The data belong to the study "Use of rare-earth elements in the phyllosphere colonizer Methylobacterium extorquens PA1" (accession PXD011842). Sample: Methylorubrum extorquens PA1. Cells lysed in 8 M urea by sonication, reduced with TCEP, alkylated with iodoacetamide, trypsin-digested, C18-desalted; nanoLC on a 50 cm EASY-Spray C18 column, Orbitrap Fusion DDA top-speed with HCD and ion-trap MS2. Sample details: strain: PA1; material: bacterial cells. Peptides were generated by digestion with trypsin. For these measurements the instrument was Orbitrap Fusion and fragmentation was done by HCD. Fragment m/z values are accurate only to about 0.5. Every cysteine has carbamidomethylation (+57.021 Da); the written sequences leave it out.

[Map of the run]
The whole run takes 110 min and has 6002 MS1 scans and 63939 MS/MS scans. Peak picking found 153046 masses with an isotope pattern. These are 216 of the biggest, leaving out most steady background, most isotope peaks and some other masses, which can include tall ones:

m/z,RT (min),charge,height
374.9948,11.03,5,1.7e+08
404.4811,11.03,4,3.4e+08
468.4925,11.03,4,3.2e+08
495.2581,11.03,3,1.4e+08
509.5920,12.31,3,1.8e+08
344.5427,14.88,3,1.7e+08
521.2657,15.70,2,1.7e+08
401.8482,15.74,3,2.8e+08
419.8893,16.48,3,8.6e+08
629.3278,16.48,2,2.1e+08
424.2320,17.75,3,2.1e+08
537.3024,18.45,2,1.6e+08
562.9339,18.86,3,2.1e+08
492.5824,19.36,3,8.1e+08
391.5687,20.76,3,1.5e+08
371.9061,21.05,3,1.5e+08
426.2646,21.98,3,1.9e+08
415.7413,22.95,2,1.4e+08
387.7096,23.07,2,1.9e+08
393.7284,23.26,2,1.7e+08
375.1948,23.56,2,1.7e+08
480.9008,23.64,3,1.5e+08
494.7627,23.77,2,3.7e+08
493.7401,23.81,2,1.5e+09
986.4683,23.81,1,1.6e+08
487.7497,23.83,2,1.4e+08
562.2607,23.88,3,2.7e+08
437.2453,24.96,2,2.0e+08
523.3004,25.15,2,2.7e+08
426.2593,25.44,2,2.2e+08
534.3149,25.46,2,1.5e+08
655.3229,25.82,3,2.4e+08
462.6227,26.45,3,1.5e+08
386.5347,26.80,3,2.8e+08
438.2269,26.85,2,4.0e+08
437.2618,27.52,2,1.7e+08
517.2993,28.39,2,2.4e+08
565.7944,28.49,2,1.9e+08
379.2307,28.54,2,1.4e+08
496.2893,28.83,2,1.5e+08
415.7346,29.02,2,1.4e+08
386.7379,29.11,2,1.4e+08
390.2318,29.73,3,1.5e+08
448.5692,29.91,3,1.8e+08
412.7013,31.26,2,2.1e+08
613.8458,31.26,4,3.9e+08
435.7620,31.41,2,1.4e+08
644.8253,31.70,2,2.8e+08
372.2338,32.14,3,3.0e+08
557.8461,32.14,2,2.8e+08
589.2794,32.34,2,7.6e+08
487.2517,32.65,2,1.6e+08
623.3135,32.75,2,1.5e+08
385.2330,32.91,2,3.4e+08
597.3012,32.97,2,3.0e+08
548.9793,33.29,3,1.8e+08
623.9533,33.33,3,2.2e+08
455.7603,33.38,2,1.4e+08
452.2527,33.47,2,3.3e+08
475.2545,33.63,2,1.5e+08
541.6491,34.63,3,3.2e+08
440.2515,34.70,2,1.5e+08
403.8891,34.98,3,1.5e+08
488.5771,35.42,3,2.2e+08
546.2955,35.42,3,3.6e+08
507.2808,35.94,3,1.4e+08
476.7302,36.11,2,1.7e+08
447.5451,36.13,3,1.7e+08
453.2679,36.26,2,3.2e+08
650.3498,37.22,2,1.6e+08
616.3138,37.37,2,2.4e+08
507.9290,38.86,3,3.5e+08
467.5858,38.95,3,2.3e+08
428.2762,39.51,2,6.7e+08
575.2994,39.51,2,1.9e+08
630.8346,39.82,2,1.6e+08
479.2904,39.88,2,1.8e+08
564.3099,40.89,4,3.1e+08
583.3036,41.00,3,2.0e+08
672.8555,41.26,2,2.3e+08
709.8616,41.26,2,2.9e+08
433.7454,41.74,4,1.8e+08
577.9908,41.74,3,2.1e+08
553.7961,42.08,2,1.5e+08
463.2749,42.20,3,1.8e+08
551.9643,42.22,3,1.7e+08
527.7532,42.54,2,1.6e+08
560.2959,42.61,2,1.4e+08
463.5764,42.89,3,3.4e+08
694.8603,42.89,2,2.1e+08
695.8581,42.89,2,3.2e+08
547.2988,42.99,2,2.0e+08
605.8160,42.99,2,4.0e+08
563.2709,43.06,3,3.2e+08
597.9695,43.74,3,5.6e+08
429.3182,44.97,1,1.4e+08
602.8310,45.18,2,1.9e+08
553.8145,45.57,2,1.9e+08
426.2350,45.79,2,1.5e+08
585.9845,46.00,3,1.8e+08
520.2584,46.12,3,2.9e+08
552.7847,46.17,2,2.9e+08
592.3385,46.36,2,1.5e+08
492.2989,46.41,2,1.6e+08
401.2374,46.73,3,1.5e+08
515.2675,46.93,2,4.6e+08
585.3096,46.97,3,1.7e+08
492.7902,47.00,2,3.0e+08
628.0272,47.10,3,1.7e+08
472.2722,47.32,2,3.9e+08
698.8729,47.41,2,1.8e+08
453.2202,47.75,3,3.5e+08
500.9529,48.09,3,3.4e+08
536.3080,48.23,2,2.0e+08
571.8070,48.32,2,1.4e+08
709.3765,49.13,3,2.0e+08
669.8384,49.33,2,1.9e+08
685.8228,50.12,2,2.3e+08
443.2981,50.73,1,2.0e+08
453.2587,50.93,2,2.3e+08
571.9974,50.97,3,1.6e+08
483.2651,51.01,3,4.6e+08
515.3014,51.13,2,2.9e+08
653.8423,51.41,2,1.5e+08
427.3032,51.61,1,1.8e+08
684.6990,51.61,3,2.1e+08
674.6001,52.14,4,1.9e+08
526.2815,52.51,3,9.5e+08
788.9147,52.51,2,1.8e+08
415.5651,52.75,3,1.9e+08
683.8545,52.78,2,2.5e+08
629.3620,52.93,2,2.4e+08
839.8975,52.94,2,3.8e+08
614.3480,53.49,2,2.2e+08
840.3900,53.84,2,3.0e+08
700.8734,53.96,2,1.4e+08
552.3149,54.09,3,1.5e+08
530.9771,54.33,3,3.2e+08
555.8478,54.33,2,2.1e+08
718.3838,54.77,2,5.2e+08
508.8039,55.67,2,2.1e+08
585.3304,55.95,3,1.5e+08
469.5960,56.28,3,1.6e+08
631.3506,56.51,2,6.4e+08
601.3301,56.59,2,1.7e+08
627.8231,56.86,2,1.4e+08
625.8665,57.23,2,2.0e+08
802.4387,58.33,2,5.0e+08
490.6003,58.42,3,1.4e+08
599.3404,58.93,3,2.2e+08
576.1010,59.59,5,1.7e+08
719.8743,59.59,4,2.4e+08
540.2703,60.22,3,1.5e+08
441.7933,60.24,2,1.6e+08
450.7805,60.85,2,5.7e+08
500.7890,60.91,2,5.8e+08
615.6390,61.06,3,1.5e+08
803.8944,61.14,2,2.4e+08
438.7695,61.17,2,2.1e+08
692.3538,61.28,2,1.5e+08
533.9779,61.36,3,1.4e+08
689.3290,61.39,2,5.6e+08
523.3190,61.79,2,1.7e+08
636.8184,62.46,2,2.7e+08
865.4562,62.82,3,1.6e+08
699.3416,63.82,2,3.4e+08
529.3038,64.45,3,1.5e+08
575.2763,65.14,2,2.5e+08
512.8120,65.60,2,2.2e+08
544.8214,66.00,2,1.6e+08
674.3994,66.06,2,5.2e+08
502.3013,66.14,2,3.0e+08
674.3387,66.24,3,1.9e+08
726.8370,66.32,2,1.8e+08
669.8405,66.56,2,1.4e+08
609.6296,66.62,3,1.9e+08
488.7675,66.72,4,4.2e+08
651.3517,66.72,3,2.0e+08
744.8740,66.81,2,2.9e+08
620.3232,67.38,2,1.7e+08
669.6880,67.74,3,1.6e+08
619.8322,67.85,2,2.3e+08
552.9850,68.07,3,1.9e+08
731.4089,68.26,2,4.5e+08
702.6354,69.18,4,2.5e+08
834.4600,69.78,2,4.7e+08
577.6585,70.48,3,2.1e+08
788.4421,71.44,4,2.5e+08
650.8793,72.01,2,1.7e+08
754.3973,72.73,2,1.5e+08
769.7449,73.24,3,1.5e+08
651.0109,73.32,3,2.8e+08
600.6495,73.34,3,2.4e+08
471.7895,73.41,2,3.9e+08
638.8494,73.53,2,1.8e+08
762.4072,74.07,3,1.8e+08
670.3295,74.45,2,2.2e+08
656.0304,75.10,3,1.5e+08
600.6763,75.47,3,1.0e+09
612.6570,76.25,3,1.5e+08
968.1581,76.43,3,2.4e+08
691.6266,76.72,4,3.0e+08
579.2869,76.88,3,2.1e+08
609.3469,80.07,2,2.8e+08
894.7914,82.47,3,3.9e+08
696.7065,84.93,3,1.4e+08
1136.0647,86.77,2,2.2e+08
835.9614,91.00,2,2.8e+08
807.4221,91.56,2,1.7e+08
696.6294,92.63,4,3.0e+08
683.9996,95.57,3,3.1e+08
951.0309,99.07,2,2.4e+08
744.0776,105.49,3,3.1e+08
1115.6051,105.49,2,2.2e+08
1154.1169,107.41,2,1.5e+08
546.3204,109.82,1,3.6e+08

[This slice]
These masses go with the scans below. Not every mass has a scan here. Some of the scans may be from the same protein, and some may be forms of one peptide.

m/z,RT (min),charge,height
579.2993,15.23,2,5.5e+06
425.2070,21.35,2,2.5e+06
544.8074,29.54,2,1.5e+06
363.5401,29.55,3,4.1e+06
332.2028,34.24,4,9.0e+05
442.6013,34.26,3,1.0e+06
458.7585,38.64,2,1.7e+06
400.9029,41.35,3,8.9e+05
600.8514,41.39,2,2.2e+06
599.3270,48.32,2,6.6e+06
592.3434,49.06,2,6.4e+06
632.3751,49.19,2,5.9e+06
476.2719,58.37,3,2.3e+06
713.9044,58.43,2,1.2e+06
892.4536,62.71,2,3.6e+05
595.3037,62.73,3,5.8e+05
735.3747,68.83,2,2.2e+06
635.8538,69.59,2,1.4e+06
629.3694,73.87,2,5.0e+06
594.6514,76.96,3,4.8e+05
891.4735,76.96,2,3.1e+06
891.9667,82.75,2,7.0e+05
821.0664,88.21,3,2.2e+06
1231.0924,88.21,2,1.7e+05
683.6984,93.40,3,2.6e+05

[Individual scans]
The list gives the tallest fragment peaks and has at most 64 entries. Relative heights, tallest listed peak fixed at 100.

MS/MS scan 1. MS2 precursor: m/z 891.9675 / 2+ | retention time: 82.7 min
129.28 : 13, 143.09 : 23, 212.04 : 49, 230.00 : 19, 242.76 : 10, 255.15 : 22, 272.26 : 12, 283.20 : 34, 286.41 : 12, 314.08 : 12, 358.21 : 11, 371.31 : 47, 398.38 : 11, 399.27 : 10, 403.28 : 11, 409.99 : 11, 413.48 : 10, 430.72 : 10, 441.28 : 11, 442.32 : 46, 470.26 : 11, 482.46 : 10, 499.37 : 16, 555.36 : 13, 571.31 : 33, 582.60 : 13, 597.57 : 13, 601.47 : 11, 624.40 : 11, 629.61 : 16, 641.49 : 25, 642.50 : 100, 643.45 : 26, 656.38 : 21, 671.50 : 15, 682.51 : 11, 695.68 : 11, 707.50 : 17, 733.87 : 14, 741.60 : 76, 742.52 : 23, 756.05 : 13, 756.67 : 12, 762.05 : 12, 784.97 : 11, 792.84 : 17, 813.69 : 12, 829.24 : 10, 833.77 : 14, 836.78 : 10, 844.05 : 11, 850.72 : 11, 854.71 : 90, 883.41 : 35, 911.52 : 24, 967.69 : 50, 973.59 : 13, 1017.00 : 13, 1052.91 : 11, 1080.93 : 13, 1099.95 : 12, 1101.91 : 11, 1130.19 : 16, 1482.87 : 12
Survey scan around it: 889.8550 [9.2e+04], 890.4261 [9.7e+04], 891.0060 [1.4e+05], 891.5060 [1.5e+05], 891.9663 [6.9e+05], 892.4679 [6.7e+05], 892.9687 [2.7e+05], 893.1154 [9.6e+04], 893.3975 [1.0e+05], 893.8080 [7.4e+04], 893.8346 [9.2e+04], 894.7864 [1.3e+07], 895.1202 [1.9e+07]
Best hit: AASAN[Deamidated]GDDLLLVAEAPVR (98%)
From: SDR family NAD(P)-dependent oxidoreductase (KEC54_10655, A0AAX3WK37, Methylorubrum extorquens)
Interpreted peaks: y(6) at 642.50, y(8) at 854.71, y(7) at 741.60, y(9) at 967.69, b(3)-H2O at 212.04, y(3) at 371.31, y(4) at 442.32, precursor-H2O++ at 883.41, b(4)-H2O at 283.20, y(5) at 571.31, y(6) M+1 at 643.45, b(10)-H2O at 911.52, b(2) at 143.09, y(7) M+1 at 742.52, b(3) at 230.00, y(10) at 1080.93, y(14) at 1482.87, b(5)-H2O at 398.38, y(6)-H2O at 624.40

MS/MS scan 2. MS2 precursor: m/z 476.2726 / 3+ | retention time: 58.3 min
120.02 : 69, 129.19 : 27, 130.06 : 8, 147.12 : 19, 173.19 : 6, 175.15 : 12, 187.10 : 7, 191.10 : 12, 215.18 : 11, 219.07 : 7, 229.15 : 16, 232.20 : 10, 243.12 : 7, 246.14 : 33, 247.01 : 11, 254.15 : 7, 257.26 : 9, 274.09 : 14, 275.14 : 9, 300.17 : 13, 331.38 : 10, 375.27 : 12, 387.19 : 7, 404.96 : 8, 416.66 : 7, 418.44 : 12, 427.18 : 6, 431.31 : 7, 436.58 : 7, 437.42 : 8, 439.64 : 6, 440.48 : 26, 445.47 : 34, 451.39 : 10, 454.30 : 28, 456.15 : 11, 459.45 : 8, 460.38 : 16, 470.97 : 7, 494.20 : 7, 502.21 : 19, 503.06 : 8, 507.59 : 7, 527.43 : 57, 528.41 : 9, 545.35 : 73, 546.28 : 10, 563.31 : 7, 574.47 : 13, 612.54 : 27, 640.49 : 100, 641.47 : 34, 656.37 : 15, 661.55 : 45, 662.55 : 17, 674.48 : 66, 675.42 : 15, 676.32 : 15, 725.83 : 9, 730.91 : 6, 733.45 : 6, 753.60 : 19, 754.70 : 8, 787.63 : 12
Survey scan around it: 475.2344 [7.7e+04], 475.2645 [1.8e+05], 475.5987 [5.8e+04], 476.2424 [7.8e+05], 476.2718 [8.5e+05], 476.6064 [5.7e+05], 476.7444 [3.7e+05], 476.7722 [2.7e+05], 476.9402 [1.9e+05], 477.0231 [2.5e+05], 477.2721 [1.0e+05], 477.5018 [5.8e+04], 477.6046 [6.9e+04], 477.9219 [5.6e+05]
Best hit: RAVEALIEGIEAR (99%)
From: SDR family NAD(P)-dependent oxidoreductase (KEC54_10655, A0AAX3WK37, Methylorubrum extorquens)
Interpreted peaks: b(6) at 640.49, y(5) at 545.35, y(6) at 674.48, b(5) at 527.43, b(6) M+1 at 641.47, y(2) at 246.14, a(1) at 129.19, b(7) at 753.60, y(6) M+1 at 675.42, y(3) at 375.27, y(1) at 175.15, y(7) at 787.63, y(5) M+1 at 546.28, b(7) M+1 at 754.70

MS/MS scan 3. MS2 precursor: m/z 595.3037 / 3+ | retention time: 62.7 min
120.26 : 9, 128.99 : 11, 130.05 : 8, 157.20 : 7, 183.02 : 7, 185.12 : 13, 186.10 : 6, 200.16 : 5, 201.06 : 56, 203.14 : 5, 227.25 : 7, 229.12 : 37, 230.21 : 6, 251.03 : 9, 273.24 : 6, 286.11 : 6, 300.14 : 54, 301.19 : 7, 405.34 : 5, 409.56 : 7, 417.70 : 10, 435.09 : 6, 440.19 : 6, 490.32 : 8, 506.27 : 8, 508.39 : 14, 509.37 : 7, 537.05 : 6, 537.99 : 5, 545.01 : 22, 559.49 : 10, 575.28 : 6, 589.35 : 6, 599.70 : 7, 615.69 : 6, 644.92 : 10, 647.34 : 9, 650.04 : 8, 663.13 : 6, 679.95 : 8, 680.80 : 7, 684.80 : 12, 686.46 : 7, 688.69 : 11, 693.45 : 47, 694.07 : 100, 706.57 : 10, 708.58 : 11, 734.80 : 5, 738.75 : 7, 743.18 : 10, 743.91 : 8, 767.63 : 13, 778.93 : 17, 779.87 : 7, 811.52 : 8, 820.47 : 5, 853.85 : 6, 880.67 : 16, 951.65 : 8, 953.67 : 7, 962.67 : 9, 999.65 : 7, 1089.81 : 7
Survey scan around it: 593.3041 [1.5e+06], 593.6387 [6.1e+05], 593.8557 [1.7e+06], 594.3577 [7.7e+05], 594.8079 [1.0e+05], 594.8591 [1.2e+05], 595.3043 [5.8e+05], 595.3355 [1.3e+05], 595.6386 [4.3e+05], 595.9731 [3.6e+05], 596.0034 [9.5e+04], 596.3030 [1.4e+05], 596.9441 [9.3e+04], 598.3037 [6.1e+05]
Best hit: DLAVPAEHAISGDGLYR (99%)
From: SDR family NAD(P)-dependent oxidoreductase (KEC54_10655, A0AAX3WK37, Methylorubrum extorquens)
Interpreted peaks: a(2) at 201.06, b(3) at 300.14, y(13)++ at 693.45, b(2) at 229.12, y(10)++ at 545.01, y(8) at 880.67, y(4) at 508.39, y(7) at 767.63, y(13)-H2O++ or y(13)-NH3++ at 684.80, y(12)++ at 644.92, y(14)++ at 743.18, b(8)++ at 417.70, y(9) at 951.65, b(10)-H2O at 999.65, y(1)-H2O at 157.20

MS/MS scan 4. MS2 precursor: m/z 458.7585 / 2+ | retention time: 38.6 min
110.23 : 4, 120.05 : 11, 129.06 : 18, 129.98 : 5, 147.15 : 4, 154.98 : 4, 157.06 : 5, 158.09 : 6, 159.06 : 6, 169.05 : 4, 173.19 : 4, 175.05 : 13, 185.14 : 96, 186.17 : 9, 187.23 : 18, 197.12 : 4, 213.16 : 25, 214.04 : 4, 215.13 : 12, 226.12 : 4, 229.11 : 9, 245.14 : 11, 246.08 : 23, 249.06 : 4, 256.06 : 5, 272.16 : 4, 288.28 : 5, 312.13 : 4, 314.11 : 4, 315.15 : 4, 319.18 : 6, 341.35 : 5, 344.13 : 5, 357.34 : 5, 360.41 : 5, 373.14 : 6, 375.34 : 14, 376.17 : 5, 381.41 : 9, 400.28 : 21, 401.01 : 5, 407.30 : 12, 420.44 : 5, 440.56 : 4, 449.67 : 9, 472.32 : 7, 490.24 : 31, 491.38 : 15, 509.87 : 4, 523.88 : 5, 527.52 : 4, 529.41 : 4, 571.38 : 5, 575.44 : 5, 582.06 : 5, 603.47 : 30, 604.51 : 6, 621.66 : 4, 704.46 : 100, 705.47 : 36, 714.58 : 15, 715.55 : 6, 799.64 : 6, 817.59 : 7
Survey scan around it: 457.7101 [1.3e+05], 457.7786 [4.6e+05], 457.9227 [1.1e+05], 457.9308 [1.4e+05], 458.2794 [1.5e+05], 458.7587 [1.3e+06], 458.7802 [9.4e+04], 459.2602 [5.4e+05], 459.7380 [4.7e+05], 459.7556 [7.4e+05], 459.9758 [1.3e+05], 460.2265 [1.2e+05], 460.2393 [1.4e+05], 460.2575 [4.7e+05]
Best hit: VLTLDEAR (99%)
From: Precorrin-3B C(17)-methyltransferase (cobJ, A0AAX3WNA9, Methylorubrum extorquens)
Interpreted peaks: y(6) at 704.46, a(2) at 185.14, y(6) M+1 at 705.47, y(4) at 490.24, y(5) at 603.47, b(2) at 213.16, y(2) at 246.08, y(7)-H2O++ at 400.28, y(3) at 375.34, y(1) at 175.05, y(2)-NH3 at 229.11, precursor-H2O++ at 449.67, y(7) at 817.59, y(4)-H2O at 472.32, y(5) M+1 at 604.51, y(3)-H2O at 357.34, y(3) M+1 at 376.17

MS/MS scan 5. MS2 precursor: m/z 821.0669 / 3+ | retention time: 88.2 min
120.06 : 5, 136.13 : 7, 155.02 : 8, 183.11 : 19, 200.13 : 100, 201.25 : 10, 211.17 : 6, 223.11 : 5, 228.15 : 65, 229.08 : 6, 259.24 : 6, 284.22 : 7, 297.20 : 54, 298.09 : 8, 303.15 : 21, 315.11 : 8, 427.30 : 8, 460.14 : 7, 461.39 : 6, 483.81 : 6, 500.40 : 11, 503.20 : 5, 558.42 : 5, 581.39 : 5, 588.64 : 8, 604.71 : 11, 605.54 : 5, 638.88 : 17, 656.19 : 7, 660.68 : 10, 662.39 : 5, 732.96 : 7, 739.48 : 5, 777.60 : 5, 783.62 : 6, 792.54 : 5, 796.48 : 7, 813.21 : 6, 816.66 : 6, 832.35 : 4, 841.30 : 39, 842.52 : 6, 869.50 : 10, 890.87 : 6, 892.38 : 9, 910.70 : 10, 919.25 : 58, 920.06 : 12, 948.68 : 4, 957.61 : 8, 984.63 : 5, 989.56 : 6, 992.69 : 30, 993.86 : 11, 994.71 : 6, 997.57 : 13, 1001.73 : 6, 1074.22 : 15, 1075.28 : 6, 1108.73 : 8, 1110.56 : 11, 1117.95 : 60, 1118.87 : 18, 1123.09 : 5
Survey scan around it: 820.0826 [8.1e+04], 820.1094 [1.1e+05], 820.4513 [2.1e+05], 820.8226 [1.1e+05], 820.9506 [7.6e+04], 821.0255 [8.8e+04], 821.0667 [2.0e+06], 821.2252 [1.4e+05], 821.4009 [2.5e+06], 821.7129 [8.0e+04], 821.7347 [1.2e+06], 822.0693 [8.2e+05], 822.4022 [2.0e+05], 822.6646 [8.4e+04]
Best hit: NLSYFGVDLDQVLQHQGEDGAR (99%)
From: SDR family NAD(P)-dependent oxidoreductase (KEC54_10655, A0AAX3WK37, Methylorubrum extorquens)
Interpreted peaks: a(2) at 200.13, b(2) at 228.15, y(20)++ at 1117.95, y(17)++ at 919.25, b(3)-H2O at 297.20, y(15)++ at 841.30, y(18)++ at 992.69, y(3) at 303.15, y(19)++ at 1074.22, y(9) at 997.57, y(10) at 1110.56, y(8) at 869.50, b(20)++ or y(20)-H2O++ at 1108.73, b(3) at 315.11, immonium Y at 136.13, b(13)++ at 732.96, b(2)-NH3 at 211.17, y(14)++ at 783.62, immonium F at 120.06

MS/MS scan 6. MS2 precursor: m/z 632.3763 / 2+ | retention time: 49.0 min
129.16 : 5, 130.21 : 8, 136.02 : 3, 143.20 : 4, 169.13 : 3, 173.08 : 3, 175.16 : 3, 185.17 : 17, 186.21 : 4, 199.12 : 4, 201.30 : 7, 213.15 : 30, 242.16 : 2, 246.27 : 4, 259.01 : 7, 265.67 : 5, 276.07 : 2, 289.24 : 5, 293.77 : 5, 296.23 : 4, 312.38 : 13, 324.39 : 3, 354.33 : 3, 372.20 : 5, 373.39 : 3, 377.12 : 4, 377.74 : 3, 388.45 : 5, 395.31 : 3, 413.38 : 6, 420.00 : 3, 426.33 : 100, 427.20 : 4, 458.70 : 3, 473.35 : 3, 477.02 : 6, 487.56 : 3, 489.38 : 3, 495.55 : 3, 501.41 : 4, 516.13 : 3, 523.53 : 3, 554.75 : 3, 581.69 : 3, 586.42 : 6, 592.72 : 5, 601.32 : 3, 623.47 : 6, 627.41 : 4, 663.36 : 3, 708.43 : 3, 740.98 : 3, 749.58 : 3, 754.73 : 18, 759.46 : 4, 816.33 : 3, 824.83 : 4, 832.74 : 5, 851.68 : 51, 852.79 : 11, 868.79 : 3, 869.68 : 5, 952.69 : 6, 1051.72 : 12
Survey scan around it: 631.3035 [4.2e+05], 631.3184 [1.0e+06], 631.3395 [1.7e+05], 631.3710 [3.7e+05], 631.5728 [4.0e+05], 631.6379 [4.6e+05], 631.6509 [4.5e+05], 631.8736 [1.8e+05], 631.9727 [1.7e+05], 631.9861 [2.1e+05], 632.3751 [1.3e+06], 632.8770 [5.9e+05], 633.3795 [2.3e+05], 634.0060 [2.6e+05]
Best hit: IVVTPPAPGSVAR (99%)
From: SDR family NAD(P)-dependent oxidoreductase (KEC54_10655, A0AAX3WK37, Methylorubrum extorquens)
Interpreted peaks: y(9)++ at 426.33, y(9) at 851.68, b(2) at 213.15, y(8) at 754.73, a(2) at 185.17, b(3) at 312.38, y(11) at 1051.72, y(9) M+1 at 852.79, b(4) at 413.38, y(6) at 586.42, y(10) at 952.69, y(6)++ at 293.77, b(9) at 832.74, y(2) at 246.27, b(4)-H2O at 395.31, y(1) at 175.16, y(5) at 489.38

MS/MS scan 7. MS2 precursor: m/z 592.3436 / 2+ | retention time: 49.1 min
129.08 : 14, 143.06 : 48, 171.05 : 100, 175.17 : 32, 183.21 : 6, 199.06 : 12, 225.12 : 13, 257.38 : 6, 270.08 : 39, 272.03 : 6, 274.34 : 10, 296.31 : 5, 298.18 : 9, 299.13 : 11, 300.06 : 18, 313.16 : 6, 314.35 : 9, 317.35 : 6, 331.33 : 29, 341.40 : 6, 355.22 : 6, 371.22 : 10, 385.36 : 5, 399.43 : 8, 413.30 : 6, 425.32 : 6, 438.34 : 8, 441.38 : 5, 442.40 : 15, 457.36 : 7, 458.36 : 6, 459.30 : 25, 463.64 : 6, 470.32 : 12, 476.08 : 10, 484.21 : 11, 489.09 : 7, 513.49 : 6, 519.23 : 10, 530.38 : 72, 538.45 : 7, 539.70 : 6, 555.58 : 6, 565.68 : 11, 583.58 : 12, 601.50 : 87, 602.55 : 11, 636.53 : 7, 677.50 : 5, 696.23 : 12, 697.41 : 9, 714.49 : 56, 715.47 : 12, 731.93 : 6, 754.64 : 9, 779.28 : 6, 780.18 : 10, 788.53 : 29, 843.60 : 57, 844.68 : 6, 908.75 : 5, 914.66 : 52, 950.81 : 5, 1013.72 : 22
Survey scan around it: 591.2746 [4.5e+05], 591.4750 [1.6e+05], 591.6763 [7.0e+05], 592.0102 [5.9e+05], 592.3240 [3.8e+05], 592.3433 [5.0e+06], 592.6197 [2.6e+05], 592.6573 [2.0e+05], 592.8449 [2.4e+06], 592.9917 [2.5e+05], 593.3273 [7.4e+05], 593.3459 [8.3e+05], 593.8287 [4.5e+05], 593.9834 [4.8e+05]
Best hit: AVVAELAAQGVR (99%)
From: SDR family NAD(P)-dependent oxidoreductase (KEC54_10655, A0AAX3WK37, Methylorubrum extorquens)
Interpreted peaks: b(2) at 171.05, y(6) at 601.50, y(5) at 530.38, y(8) at 843.60, y(7) at 714.49, y(9) at 914.66, a(2) at 143.06, b(3) at 270.08, y(1) at 175.17, y(3) at 331.33, y(4) at 459.30, y(10) at 1013.72, a(5) or y(4)-NH3 at 442.40, y(7) M+1 at 715.47, b(5) at 470.32, y(6) M+1 at 602.55, y(2) at 274.34, y(3)-NH3 at 314.35, b(7)-H2O at 636.53, y(2)-NH3 at 257.38, y(8) M+1 at 844.68, y(5)-NH3 at 513.49, b(4) at 341.40, y(4)-H2O at 441.38

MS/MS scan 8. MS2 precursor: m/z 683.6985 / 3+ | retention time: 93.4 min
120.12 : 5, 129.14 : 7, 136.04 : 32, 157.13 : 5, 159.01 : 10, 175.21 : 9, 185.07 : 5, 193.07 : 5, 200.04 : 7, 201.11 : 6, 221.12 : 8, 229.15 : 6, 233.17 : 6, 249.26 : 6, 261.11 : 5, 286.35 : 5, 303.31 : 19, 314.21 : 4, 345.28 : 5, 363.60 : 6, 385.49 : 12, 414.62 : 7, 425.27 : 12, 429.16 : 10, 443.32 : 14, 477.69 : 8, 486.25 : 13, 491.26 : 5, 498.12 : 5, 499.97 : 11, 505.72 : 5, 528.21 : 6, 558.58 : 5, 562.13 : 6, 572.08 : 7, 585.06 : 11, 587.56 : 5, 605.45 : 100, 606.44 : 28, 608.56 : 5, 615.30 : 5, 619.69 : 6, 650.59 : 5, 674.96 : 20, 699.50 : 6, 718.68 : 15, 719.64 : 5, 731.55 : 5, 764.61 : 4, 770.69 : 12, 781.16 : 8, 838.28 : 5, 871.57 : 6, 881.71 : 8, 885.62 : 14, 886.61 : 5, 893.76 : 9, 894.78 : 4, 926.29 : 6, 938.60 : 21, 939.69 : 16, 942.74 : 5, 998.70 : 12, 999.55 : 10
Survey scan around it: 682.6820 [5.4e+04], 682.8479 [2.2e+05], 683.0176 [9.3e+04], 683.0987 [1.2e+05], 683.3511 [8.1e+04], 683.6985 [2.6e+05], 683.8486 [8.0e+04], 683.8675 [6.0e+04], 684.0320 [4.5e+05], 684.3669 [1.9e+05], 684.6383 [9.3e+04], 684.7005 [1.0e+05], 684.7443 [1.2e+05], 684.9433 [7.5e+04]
Best hit: DALDRAQDLIGYIPYVAR (99%)
From: Precorrin-3B C(17)-methyltransferase (cobJ, A0AAX3WNA9, Methylorubrum extorquens)
Interpreted peaks: y(5) at 605.45, immonium Y at 136.04, y(5) M+1 at 606.44, y(8) at 938.60, y(5)++ at 303.31, y(8) M+1 at 939.69, y(6) at 718.68, b(8)++ at 443.32, b(8) at 885.62, b(9) at 998.70, b(7) at 770.69, b(11)++ at 585.06, b(9)++ at 499.97, b(9) M+1 at 999.55, b(16)-H2O++ at 893.76, y(1) at 175.21, y(7) at 881.71, y(5)-H2O at 587.56, b(8) M+1 at 886.61, y(6) M+1 at 719.64, y(3) at 345.28

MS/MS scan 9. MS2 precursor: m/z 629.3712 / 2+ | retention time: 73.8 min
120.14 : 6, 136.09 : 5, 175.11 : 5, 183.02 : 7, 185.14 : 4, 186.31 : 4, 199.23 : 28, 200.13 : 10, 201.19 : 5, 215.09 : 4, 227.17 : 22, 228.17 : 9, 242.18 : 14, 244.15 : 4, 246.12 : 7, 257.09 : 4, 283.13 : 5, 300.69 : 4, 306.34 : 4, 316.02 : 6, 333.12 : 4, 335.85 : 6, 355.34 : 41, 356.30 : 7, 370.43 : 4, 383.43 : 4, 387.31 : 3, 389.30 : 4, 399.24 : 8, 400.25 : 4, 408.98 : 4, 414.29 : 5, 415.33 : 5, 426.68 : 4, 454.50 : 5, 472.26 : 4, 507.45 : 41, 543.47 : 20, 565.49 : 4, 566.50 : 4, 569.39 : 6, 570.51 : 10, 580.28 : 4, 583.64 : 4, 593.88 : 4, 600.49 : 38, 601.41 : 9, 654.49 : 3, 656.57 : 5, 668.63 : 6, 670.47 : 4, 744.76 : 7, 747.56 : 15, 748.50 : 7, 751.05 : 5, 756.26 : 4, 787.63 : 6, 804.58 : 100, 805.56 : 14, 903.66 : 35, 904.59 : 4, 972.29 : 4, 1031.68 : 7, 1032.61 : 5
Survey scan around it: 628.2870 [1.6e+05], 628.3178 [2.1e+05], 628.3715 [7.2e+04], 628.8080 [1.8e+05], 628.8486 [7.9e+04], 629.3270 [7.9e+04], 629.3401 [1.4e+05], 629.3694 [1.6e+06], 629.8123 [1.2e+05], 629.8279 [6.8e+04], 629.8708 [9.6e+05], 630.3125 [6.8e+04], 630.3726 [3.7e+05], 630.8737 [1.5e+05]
Best hit: ILQVGFGPLSAR (99%)
From: SDR family NAD(P)-dependent oxidoreductase (KEC54_10655, A0AAX3WK37, Methylorubrum extorquens)
Interpreted peaks: y(8) at 804.58, b(3) at 355.34, y(10)-H2O++ at 507.45, y(6) at 600.49, y(9) at 903.66, a(2) at 199.23, b(2) at 227.17, y(5) at 543.47, y(7) at 747.56, y(8) M+1 at 805.56, y(6) M+1 at 601.41, y(7) M+1 at 748.50, y(10) at 1031.68, b(3) M+1 at 356.30, immonium F at 120.14, y(8)-NH3 at 787.63, y(10) M+1 at 1032.61, b(4) at 454.50, y(1) at 175.11, y(9) M+1 at 904.59

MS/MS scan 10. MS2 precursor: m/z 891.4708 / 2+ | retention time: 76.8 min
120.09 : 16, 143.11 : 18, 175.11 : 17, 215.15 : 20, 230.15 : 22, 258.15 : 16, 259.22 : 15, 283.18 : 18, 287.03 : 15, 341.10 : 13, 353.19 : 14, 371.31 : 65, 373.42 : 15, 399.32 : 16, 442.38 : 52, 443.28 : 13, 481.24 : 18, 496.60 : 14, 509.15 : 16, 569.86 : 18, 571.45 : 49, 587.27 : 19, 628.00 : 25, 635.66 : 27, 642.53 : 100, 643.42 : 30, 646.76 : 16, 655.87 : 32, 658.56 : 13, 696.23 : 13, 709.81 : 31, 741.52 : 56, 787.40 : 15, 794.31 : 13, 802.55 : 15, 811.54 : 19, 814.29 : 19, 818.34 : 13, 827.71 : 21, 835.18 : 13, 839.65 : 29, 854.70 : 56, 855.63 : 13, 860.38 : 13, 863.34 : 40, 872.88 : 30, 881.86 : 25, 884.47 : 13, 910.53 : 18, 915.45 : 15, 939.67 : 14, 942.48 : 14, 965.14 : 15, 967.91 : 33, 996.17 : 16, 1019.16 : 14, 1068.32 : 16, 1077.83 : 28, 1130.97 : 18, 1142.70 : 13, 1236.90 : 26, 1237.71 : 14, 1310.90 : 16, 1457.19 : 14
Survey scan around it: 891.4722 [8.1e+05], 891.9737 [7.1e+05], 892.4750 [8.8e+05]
Compared with scan 1, this peptide measures about 0.99 Da lighter. Recurring here: scan 1's b(3), y(3), y(4), y(5), y(6), y(7), y(8) and y(9).
Best hit: AASANGDDLLLVAEAPVR (99%)
From: SDR family NAD(P)-dependent oxidoreductase (KEC54_10655, A0AAX3WK37, Methylorubrum extorquens)
Interpreted peaks: y(6) at 642.53, y(3) at 371.31, y(7) at 741.52, y(8) at 854.70, y(4) at 442.38, y(5) at 571.45, y(9) at 967.91, y(12)++ at 655.87, y(6) M+1 at 643.42, b(3) at 230.15, b(7) at 587.27, b(4)-H2O at 283.18, b(2) at 143.11, b(10)-H2O at 910.53, y(1) at 175.11, y(12) at 1310.90, y(3)-H2O at 353.19, y(4) M+1 at 443.28, y(8) M+1 at 855.63

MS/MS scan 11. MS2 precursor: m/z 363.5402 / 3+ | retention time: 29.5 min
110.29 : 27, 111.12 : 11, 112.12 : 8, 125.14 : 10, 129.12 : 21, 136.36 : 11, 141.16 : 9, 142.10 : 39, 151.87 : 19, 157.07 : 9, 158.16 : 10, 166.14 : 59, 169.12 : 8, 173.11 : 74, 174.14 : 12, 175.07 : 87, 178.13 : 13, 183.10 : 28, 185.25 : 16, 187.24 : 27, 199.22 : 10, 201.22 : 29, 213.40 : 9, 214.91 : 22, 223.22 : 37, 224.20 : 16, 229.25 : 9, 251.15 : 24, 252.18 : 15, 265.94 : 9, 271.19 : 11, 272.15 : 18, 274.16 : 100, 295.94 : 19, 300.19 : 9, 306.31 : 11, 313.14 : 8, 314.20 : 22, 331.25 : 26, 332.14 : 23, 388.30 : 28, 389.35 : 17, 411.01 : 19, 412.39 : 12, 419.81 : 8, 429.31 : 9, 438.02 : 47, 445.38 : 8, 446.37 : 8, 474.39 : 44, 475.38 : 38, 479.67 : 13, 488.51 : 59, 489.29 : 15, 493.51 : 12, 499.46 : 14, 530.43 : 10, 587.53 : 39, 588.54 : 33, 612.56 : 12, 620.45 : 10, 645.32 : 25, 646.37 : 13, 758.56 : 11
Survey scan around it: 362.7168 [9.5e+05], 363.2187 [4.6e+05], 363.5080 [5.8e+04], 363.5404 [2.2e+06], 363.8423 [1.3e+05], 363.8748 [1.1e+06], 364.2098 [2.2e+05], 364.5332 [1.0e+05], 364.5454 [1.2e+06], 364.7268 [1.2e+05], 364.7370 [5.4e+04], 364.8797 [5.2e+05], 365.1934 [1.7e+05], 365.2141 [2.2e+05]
Best hit: LTVLDTDRR (99%)
From: SDR family NAD(P)-dependent oxidoreductase (KEC54_10655, A0AAX3WK37, Methylorubrum extorquens)
Interpreted peaks: y(4)++ at 274.16, y(1) at 175.07, y(8)++ at 488.51, y(2)++ at 166.14, y(7)++ at 438.02, y(6)++ at 388.30, y(2) at 331.25, b(3) at 314.20, y(3) at 446.37

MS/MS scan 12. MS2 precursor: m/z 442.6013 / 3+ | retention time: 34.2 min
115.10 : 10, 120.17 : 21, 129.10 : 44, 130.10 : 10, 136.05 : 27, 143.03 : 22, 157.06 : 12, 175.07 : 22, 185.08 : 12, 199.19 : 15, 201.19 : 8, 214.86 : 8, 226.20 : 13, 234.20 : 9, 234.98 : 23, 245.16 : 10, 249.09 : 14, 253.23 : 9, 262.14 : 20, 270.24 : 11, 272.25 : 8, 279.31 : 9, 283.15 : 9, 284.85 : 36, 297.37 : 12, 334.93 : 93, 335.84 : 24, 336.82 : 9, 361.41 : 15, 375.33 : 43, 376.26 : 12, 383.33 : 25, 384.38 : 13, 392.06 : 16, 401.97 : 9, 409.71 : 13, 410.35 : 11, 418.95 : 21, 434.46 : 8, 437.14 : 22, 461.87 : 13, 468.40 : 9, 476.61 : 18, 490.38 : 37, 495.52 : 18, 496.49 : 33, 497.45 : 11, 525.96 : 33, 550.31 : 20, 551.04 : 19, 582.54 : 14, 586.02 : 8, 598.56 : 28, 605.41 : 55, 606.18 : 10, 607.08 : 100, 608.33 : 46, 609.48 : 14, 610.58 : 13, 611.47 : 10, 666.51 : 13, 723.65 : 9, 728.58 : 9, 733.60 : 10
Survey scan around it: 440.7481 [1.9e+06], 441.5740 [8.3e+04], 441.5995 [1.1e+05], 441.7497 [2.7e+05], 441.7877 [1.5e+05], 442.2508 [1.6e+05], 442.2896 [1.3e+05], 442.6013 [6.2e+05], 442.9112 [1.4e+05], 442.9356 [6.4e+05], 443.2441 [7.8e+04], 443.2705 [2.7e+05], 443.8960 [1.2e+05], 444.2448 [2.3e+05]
Best hit: ILRLPKDDISR (99%)
From: SDR family NAD(P)-dependent oxidoreductase (KEC54_10655, A0AAX3WK37, Methylorubrum extorquens)
Interpreted peaks: y(10)++ at 607.08, y(5) at 605.41, y(3) at 375.33, y(4) at 490.38, b(4) at 496.49, b(3) at 383.33, b(7)++ at 418.95, y(9)++ at 550.31, y(2) at 262.14, b(8)++ at 476.61, b(6)++ at 361.41, b(5)++ at 297.37, y(3) M+1 at 376.26, b(4) M+1 at 497.45

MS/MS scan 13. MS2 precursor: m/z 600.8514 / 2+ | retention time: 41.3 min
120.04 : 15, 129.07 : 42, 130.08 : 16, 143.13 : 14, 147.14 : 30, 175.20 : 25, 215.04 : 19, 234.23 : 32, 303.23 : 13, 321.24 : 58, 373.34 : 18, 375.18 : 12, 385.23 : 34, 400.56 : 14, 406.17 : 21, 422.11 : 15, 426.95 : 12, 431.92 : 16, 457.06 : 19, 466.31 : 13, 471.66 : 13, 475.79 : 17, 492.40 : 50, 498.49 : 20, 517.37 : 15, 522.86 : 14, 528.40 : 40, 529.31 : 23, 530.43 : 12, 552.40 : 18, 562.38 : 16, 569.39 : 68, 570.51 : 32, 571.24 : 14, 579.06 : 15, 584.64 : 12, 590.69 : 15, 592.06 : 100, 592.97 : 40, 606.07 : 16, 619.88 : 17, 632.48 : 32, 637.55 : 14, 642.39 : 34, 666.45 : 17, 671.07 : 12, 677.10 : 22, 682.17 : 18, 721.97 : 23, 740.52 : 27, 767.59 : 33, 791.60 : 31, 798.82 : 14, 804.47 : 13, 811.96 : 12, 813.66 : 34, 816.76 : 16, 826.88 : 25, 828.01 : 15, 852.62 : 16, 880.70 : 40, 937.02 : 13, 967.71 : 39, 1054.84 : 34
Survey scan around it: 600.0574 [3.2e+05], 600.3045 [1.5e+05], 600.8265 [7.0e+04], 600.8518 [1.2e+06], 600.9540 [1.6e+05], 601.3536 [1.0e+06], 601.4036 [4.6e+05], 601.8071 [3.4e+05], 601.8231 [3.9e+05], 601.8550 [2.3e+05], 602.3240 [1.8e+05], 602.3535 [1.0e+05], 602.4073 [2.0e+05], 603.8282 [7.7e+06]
Best hit: RIDLAPTLSSK (99%)
From: SDR family NAD(P)-dependent oxidoreductase (KEC54_10655, A0AAX3WK37, Methylorubrum extorquens)
Interpreted peaks: precursor-H2O++ at 592.06, b(5) at 569.39, y(3) at 321.24, a(1) or y(1)-H2O at 129.07, b(8) at 880.70, b(9) at 967.71, b(10) at 1054.84, b(3) at 385.23, b(7) at 767.59, b(5) M+1 at 570.51, y(2) at 234.23, y(6) at 632.48, y(1) at 147.14, b(4) at 498.49, b(5)-NH3 at 552.40, b(6) at 666.45, y(8) at 816.76, y(5)-H2O at 517.37, y(10)++ at 522.86, y(3)-H2O at 303.23, y(9)++ at 466.31

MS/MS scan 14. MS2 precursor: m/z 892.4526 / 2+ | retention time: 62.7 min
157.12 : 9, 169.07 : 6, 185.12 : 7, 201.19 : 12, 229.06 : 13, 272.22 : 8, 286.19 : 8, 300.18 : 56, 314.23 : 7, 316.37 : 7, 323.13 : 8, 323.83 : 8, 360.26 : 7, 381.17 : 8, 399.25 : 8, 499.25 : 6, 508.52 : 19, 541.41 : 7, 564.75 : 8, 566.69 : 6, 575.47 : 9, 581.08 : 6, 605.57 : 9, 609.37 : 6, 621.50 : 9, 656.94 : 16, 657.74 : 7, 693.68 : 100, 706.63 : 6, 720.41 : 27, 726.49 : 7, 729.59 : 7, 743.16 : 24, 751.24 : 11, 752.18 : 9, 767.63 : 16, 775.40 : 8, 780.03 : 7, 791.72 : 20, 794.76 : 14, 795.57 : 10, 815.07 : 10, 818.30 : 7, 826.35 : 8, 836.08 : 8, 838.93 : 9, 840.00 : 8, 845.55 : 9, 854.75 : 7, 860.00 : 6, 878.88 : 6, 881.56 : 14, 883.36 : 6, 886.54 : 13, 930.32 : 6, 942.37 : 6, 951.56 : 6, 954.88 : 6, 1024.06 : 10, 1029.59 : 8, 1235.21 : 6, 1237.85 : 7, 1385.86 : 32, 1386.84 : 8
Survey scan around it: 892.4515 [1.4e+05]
Same neutral mass as scan 3, in a different charge state and at about the same time. Recurring here: scan 3's b(2), b(3), y(4), y(7), y(9), y(13)++ and y(14)++.
Best hit: DLAVPAEHAISGDGLYR (99%)
From: SDR family NAD(P)-dependent oxidoreductase (KEC54_10655, A0AAX3WK37, Methylorubrum extorquens)
Interpreted peaks: y(13)++ at 693.68, b(3) at 300.18, y(13) at 1385.86, y(14)++ at 743.16, y(4) at 508.52, y(7) at 767.63, b(2) at 229.06, b(9)-H2O at 886.54, a(2) at 201.19, y(1)-H2O at 157.12, y(5)-H2O at 605.57, y(16)-H2O++ at 826.35, y(13) M+1 at 1386.84, b(4)-H2O at 381.17, b(4) at 399.25, a(3) at 272.22, y(9) at 951.56, y(11)++ at 609.37

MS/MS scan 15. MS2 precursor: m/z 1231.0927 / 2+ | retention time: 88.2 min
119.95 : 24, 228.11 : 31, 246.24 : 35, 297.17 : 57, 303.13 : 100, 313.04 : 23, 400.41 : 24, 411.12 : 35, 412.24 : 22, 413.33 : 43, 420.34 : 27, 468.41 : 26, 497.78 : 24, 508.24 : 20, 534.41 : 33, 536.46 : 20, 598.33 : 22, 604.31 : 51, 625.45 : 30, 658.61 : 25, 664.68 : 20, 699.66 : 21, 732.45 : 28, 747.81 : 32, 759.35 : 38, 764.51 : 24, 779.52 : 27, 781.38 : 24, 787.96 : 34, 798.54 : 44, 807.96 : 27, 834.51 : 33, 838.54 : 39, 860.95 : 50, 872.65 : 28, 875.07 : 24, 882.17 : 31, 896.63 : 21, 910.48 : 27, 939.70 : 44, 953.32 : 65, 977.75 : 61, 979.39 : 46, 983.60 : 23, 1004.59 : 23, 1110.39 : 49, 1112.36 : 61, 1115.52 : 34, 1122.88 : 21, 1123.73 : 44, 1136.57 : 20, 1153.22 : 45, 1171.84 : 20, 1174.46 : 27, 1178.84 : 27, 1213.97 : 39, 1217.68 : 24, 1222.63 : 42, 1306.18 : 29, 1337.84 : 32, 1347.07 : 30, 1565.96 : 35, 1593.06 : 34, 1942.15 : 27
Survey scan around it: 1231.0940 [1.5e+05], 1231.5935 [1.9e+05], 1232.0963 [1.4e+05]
The same neutral mass as scan 5, at another charge and at about the same time. Recurring here: that scan's b(2), y(3) and y(10).
Best hit: NLSYFGVDLDQVLQHQGEDGAR (99%)
From: SDR family NAD(P)-dependent oxidoreductase (KEC54_10655, A0AAX3WK37, Methylorubrum extorquens)
Interpreted peaks: y(3) at 303.13, b(3)-H2O at 297.17, y(6) at 604.31, y(10) at 1110.39, y(14) at 1565.96, y(2) at 246.24, b(14) at 1593.06, y(12) at 1337.84, b(2) at 228.11, b(5) at 625.45, y(7) at 732.45, y(21)++ at 1174.46, immonium F at 119.95, b(7)-NH3 at 764.51, b(7) at 781.38, y(18)-H2O++ at 983.60, b(8) at 896.63

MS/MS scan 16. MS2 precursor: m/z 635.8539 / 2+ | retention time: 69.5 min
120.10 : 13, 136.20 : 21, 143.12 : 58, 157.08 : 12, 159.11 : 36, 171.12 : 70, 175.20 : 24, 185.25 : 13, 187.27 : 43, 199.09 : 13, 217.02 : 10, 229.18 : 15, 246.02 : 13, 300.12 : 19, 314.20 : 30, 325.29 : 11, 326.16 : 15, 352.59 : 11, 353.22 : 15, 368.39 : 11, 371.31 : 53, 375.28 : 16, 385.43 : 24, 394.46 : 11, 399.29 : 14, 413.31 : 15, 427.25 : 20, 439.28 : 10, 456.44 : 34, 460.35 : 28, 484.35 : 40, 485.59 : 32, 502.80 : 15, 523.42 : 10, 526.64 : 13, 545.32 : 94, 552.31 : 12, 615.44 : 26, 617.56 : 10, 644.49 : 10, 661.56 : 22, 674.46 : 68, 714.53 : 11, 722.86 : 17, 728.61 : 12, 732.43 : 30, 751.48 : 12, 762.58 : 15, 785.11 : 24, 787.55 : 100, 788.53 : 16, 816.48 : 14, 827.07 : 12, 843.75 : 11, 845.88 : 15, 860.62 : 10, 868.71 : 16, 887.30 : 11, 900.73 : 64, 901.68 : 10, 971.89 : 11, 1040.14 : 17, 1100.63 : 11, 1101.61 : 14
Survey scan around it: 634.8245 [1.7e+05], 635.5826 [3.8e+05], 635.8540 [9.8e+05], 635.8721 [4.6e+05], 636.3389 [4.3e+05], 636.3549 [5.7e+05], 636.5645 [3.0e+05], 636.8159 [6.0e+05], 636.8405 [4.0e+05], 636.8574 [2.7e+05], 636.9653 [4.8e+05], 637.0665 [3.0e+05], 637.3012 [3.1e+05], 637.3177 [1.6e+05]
Compared with scan 2, the neutral mass is about 156.10 Da lighter. Recurring here: that scan's y(1), y(3), y(5), y(6) and y(7). Shifted by that mass: scan 2's b(5) to 371.31 (b(4) here), b(6) to 484.35 (b(5) here).
Best hit: AVEALIEGIEAR (99%)
From: SDR family NAD(P)-dependent oxidoreductase (KEC54_10655, A0AAX3WK37, Methylorubrum extorquens)
Interpreted peaks: y(7) at 787.55, y(5) at 545.32, b(2) at 171.12, y(6) at 674.46, y(8) at 900.73, a(2) at 143.12, b(4) at 371.31, b(5) at 484.35, y(1) at 175.20, b(3) at 300.12, y(3) at 375.28, y(7) M+1 at 788.53, b(4)-H2O at 353.22, y(2)-NH3 at 229.18, y(10) at 1100.63, y(7)++ at 394.46, y(8) M+1 at 901.68

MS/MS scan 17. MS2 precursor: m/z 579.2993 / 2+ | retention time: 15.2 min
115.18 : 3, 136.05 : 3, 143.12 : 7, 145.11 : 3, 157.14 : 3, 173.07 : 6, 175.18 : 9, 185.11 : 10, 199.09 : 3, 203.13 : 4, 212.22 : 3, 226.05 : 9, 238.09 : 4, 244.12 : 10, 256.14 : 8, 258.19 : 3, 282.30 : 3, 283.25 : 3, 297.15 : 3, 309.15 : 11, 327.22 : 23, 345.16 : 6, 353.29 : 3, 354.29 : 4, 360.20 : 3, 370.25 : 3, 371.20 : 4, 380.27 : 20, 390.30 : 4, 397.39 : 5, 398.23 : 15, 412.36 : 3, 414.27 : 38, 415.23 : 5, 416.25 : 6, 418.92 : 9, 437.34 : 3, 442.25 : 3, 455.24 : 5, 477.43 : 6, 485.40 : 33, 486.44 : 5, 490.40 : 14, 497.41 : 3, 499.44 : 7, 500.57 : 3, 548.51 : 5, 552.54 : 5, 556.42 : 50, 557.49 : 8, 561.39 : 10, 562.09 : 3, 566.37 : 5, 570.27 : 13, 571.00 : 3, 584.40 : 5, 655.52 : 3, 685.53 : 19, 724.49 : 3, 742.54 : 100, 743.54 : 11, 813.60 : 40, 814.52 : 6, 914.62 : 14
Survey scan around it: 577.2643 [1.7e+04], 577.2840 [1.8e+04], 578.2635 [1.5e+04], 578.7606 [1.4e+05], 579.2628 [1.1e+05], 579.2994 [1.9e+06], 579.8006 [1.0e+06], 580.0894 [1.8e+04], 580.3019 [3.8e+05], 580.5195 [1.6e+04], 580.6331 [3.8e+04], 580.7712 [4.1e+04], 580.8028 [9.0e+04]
Best hit: AATTAGEAAPAAR (99%)
From: SDR family NAD(P)-dependent oxidoreductase (KEC54_10655, A0AAX3WK37, Methylorubrum extorquens)
Interpreted peaks: y(8) at 742.54, y(6) at 556.42, y(9) at 813.60, y(4) at 414.27, y(5) at 485.40, b(4)-H2O at 327.22, y(7) at 685.53, b(5)-H2O at 398.23, y(10) at 914.62, precursor-H2O++ at 570.27, y(8) M+1 at 743.54, b(3) at 244.12, b(3)-H2O at 226.05, y(1) at 175.18, y(6) M+1 at 557.49, b(2) at 143.12, y(9) M+1 at 814.52, b(5) at 416.25, b(4) at 345.16, y(5) M+1 at 486.44, b(7)-H2O at 584.40, y(4)-NH3 at 397.39, b(6)-H2O at 455.24, y(4) M+1 at 415.23, a(2) at 115.18, y(8)-H2O at 724.49, b(8)-H2O at 655.52, y(1)-H2O at 157.14

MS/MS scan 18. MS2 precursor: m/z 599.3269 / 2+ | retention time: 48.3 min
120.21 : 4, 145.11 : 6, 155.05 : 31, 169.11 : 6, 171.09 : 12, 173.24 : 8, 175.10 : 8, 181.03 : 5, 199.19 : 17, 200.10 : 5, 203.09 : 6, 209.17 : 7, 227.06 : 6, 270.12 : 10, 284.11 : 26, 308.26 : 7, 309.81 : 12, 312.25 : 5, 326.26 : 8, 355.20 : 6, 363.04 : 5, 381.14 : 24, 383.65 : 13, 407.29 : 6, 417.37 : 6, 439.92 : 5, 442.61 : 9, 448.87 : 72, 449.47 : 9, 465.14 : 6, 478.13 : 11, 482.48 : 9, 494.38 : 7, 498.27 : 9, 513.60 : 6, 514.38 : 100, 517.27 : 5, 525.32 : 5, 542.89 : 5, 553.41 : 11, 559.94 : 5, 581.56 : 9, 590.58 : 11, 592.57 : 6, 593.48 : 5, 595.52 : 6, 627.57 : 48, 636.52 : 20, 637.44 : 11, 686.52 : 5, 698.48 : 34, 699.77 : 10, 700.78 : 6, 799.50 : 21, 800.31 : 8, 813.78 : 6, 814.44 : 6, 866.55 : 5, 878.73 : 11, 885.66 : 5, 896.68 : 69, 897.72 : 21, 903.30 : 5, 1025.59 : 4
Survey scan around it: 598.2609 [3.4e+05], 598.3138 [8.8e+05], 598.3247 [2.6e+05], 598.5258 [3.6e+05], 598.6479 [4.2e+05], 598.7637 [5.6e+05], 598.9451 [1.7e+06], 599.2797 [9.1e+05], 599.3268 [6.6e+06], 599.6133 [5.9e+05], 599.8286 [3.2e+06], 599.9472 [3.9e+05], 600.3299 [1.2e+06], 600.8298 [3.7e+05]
Best hit: ATEPTALPLER (99%)
From: SDR family NAD(P)-dependent oxidoreductase (KEC54_10655, A0AAX3WK37, Methylorubrum extorquens)
Interpreted peaks: y(4) at 514.38, y(8)++ at 448.87, y(8) at 896.68, y(5) at 627.57, y(6) at 698.48, b(2)-H2O at 155.05, b(3)-H2O at 284.11, b(4)-H2O at 381.14, y(7) at 799.50, y(8) M+1 at 897.72, b(6)-H2O at 553.41, precursor-H2O++ at 590.58, y(1) at 175.10, b(2) at 173.24, y(7) M+1 at 800.31, y(3) at 417.37, a(2) at 145.11, a(9) at 866.55, y(9) at 1025.59

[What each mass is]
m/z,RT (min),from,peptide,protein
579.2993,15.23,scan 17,AATTAGEAAPAAR,SDR family NAD(P)-dependent oxidoreductase (A0AAX3WK37)
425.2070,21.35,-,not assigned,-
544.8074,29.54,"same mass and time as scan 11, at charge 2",LTVLDTDRR,SDR family NAD(P)-dependent oxidoreductase (A0AAX3WK37)
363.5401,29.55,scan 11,LTVLDTDRR,SDR family NAD(P)-dependent oxidoreductase (A0AAX3WK37)
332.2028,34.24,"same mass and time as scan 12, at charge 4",ILRLPKDDISR,SDR family NAD(P)-dependent oxidoreductase (A0AAX3WK37)
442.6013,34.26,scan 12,ILRLPKDDISR,SDR family NAD(P)-dependent oxidoreductase (A0AAX3WK37)
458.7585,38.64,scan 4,VLTLDEAR,cobJ
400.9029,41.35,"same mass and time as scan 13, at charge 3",RIDLAPTLSSK,SDR family NAD(P)-dependent oxidoreductase (A0AAX3WK37)
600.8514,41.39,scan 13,RIDLAPTLSSK,SDR family NAD(P)-dependent oxidoreductase (A0AAX3WK37)
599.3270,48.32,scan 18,ATEPTALPLER,SDR family NAD(P)-dependent oxidoreductase (A0AAX3WK37)
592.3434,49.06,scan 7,AVVAELAAQGVR,SDR family NAD(P)-dependent oxidoreductase (A0AAX3WK37)
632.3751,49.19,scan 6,IVVTPPAPGSVAR,SDR family NAD(P)-dependent oxidoreductase (A0AAX3WK37)
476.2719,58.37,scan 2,RAVEALIEGIEAR,SDR family NAD(P)-dependent oxidoreductase (A0AAX3WK37)
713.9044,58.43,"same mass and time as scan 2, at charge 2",RAVEALIEGIEAR,SDR family NAD(P)-dependent oxidoreductase (A0AAX3WK37)
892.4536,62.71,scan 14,DLAVPAEHAISGDGLYR,SDR family NAD(P)-dependent oxidoreductase (A0AAX3WK37)
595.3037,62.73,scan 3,DLAVPAEHAISGDGLYR,SDR family NAD(P)-dependent oxidoreductase (A0AAX3WK37)
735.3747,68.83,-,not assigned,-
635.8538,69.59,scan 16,AVEALIEGIEAR,SDR family NAD(P)-dependent oxidoreductase (A0AAX3WK37)
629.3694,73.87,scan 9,ILQVGFGPLSAR,SDR family NAD(P)-dependent oxidoreductase (A0AAX3WK37)
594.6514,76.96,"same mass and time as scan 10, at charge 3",AASANGDDLLLVAEAPVR,SDR family NAD(P)-dependent oxidoreductase (A0AAX3WK37)
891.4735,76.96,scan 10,AASANGDDLLLVAEAPVR,SDR family NAD(P)-dependent oxidoreductase (A0AAX3WK37)
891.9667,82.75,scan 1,AASAN[Deamidated]GDDLLLVAEAPVR,SDR family NAD(P)-dependent oxidoreductase (A0AAX3WK37)
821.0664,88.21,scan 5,NLSYFGVDLDQVLQHQGEDGAR,SDR family NAD(P)-dependent oxidoreductase (A0AAX3WK37)
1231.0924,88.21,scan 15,NLSYFGVDLDQVLQHQGEDGAR,SDR family NAD(P)-dependent oxidoreductase (A0AAX3WK37)
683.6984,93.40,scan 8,DALDRAQDLIGYIPYVAR,cobJ

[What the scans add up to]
- Scans 1, 2, 3, 5, 6, 7, 9, 10, 11, 12, 13, 14, 15, 16, 17 and 18: 13 peptides of SDR family NAD(P)-dependent oxidoreductase (KEC54_10655, A0AAX3WK37, Methylorubrum extorquens). These scans cover residues 1014-1030, 1177-1187, 1366-1377, 1389-1397, 1511-1528, 1665-1675, 1711-1723, 1978-1999, 2042-2054, 2108-2119, 2131-2143 and 2361-2371 of its 2468 residues.
- Scans 4 and 8: 2 peptides of Precorrin-3B C(17)-methyltransferase (cobJ, A0AAX3WNA9, Methylorubrum extorquens). These scans cover residues 26-43 and 209-216 of its 253 residues.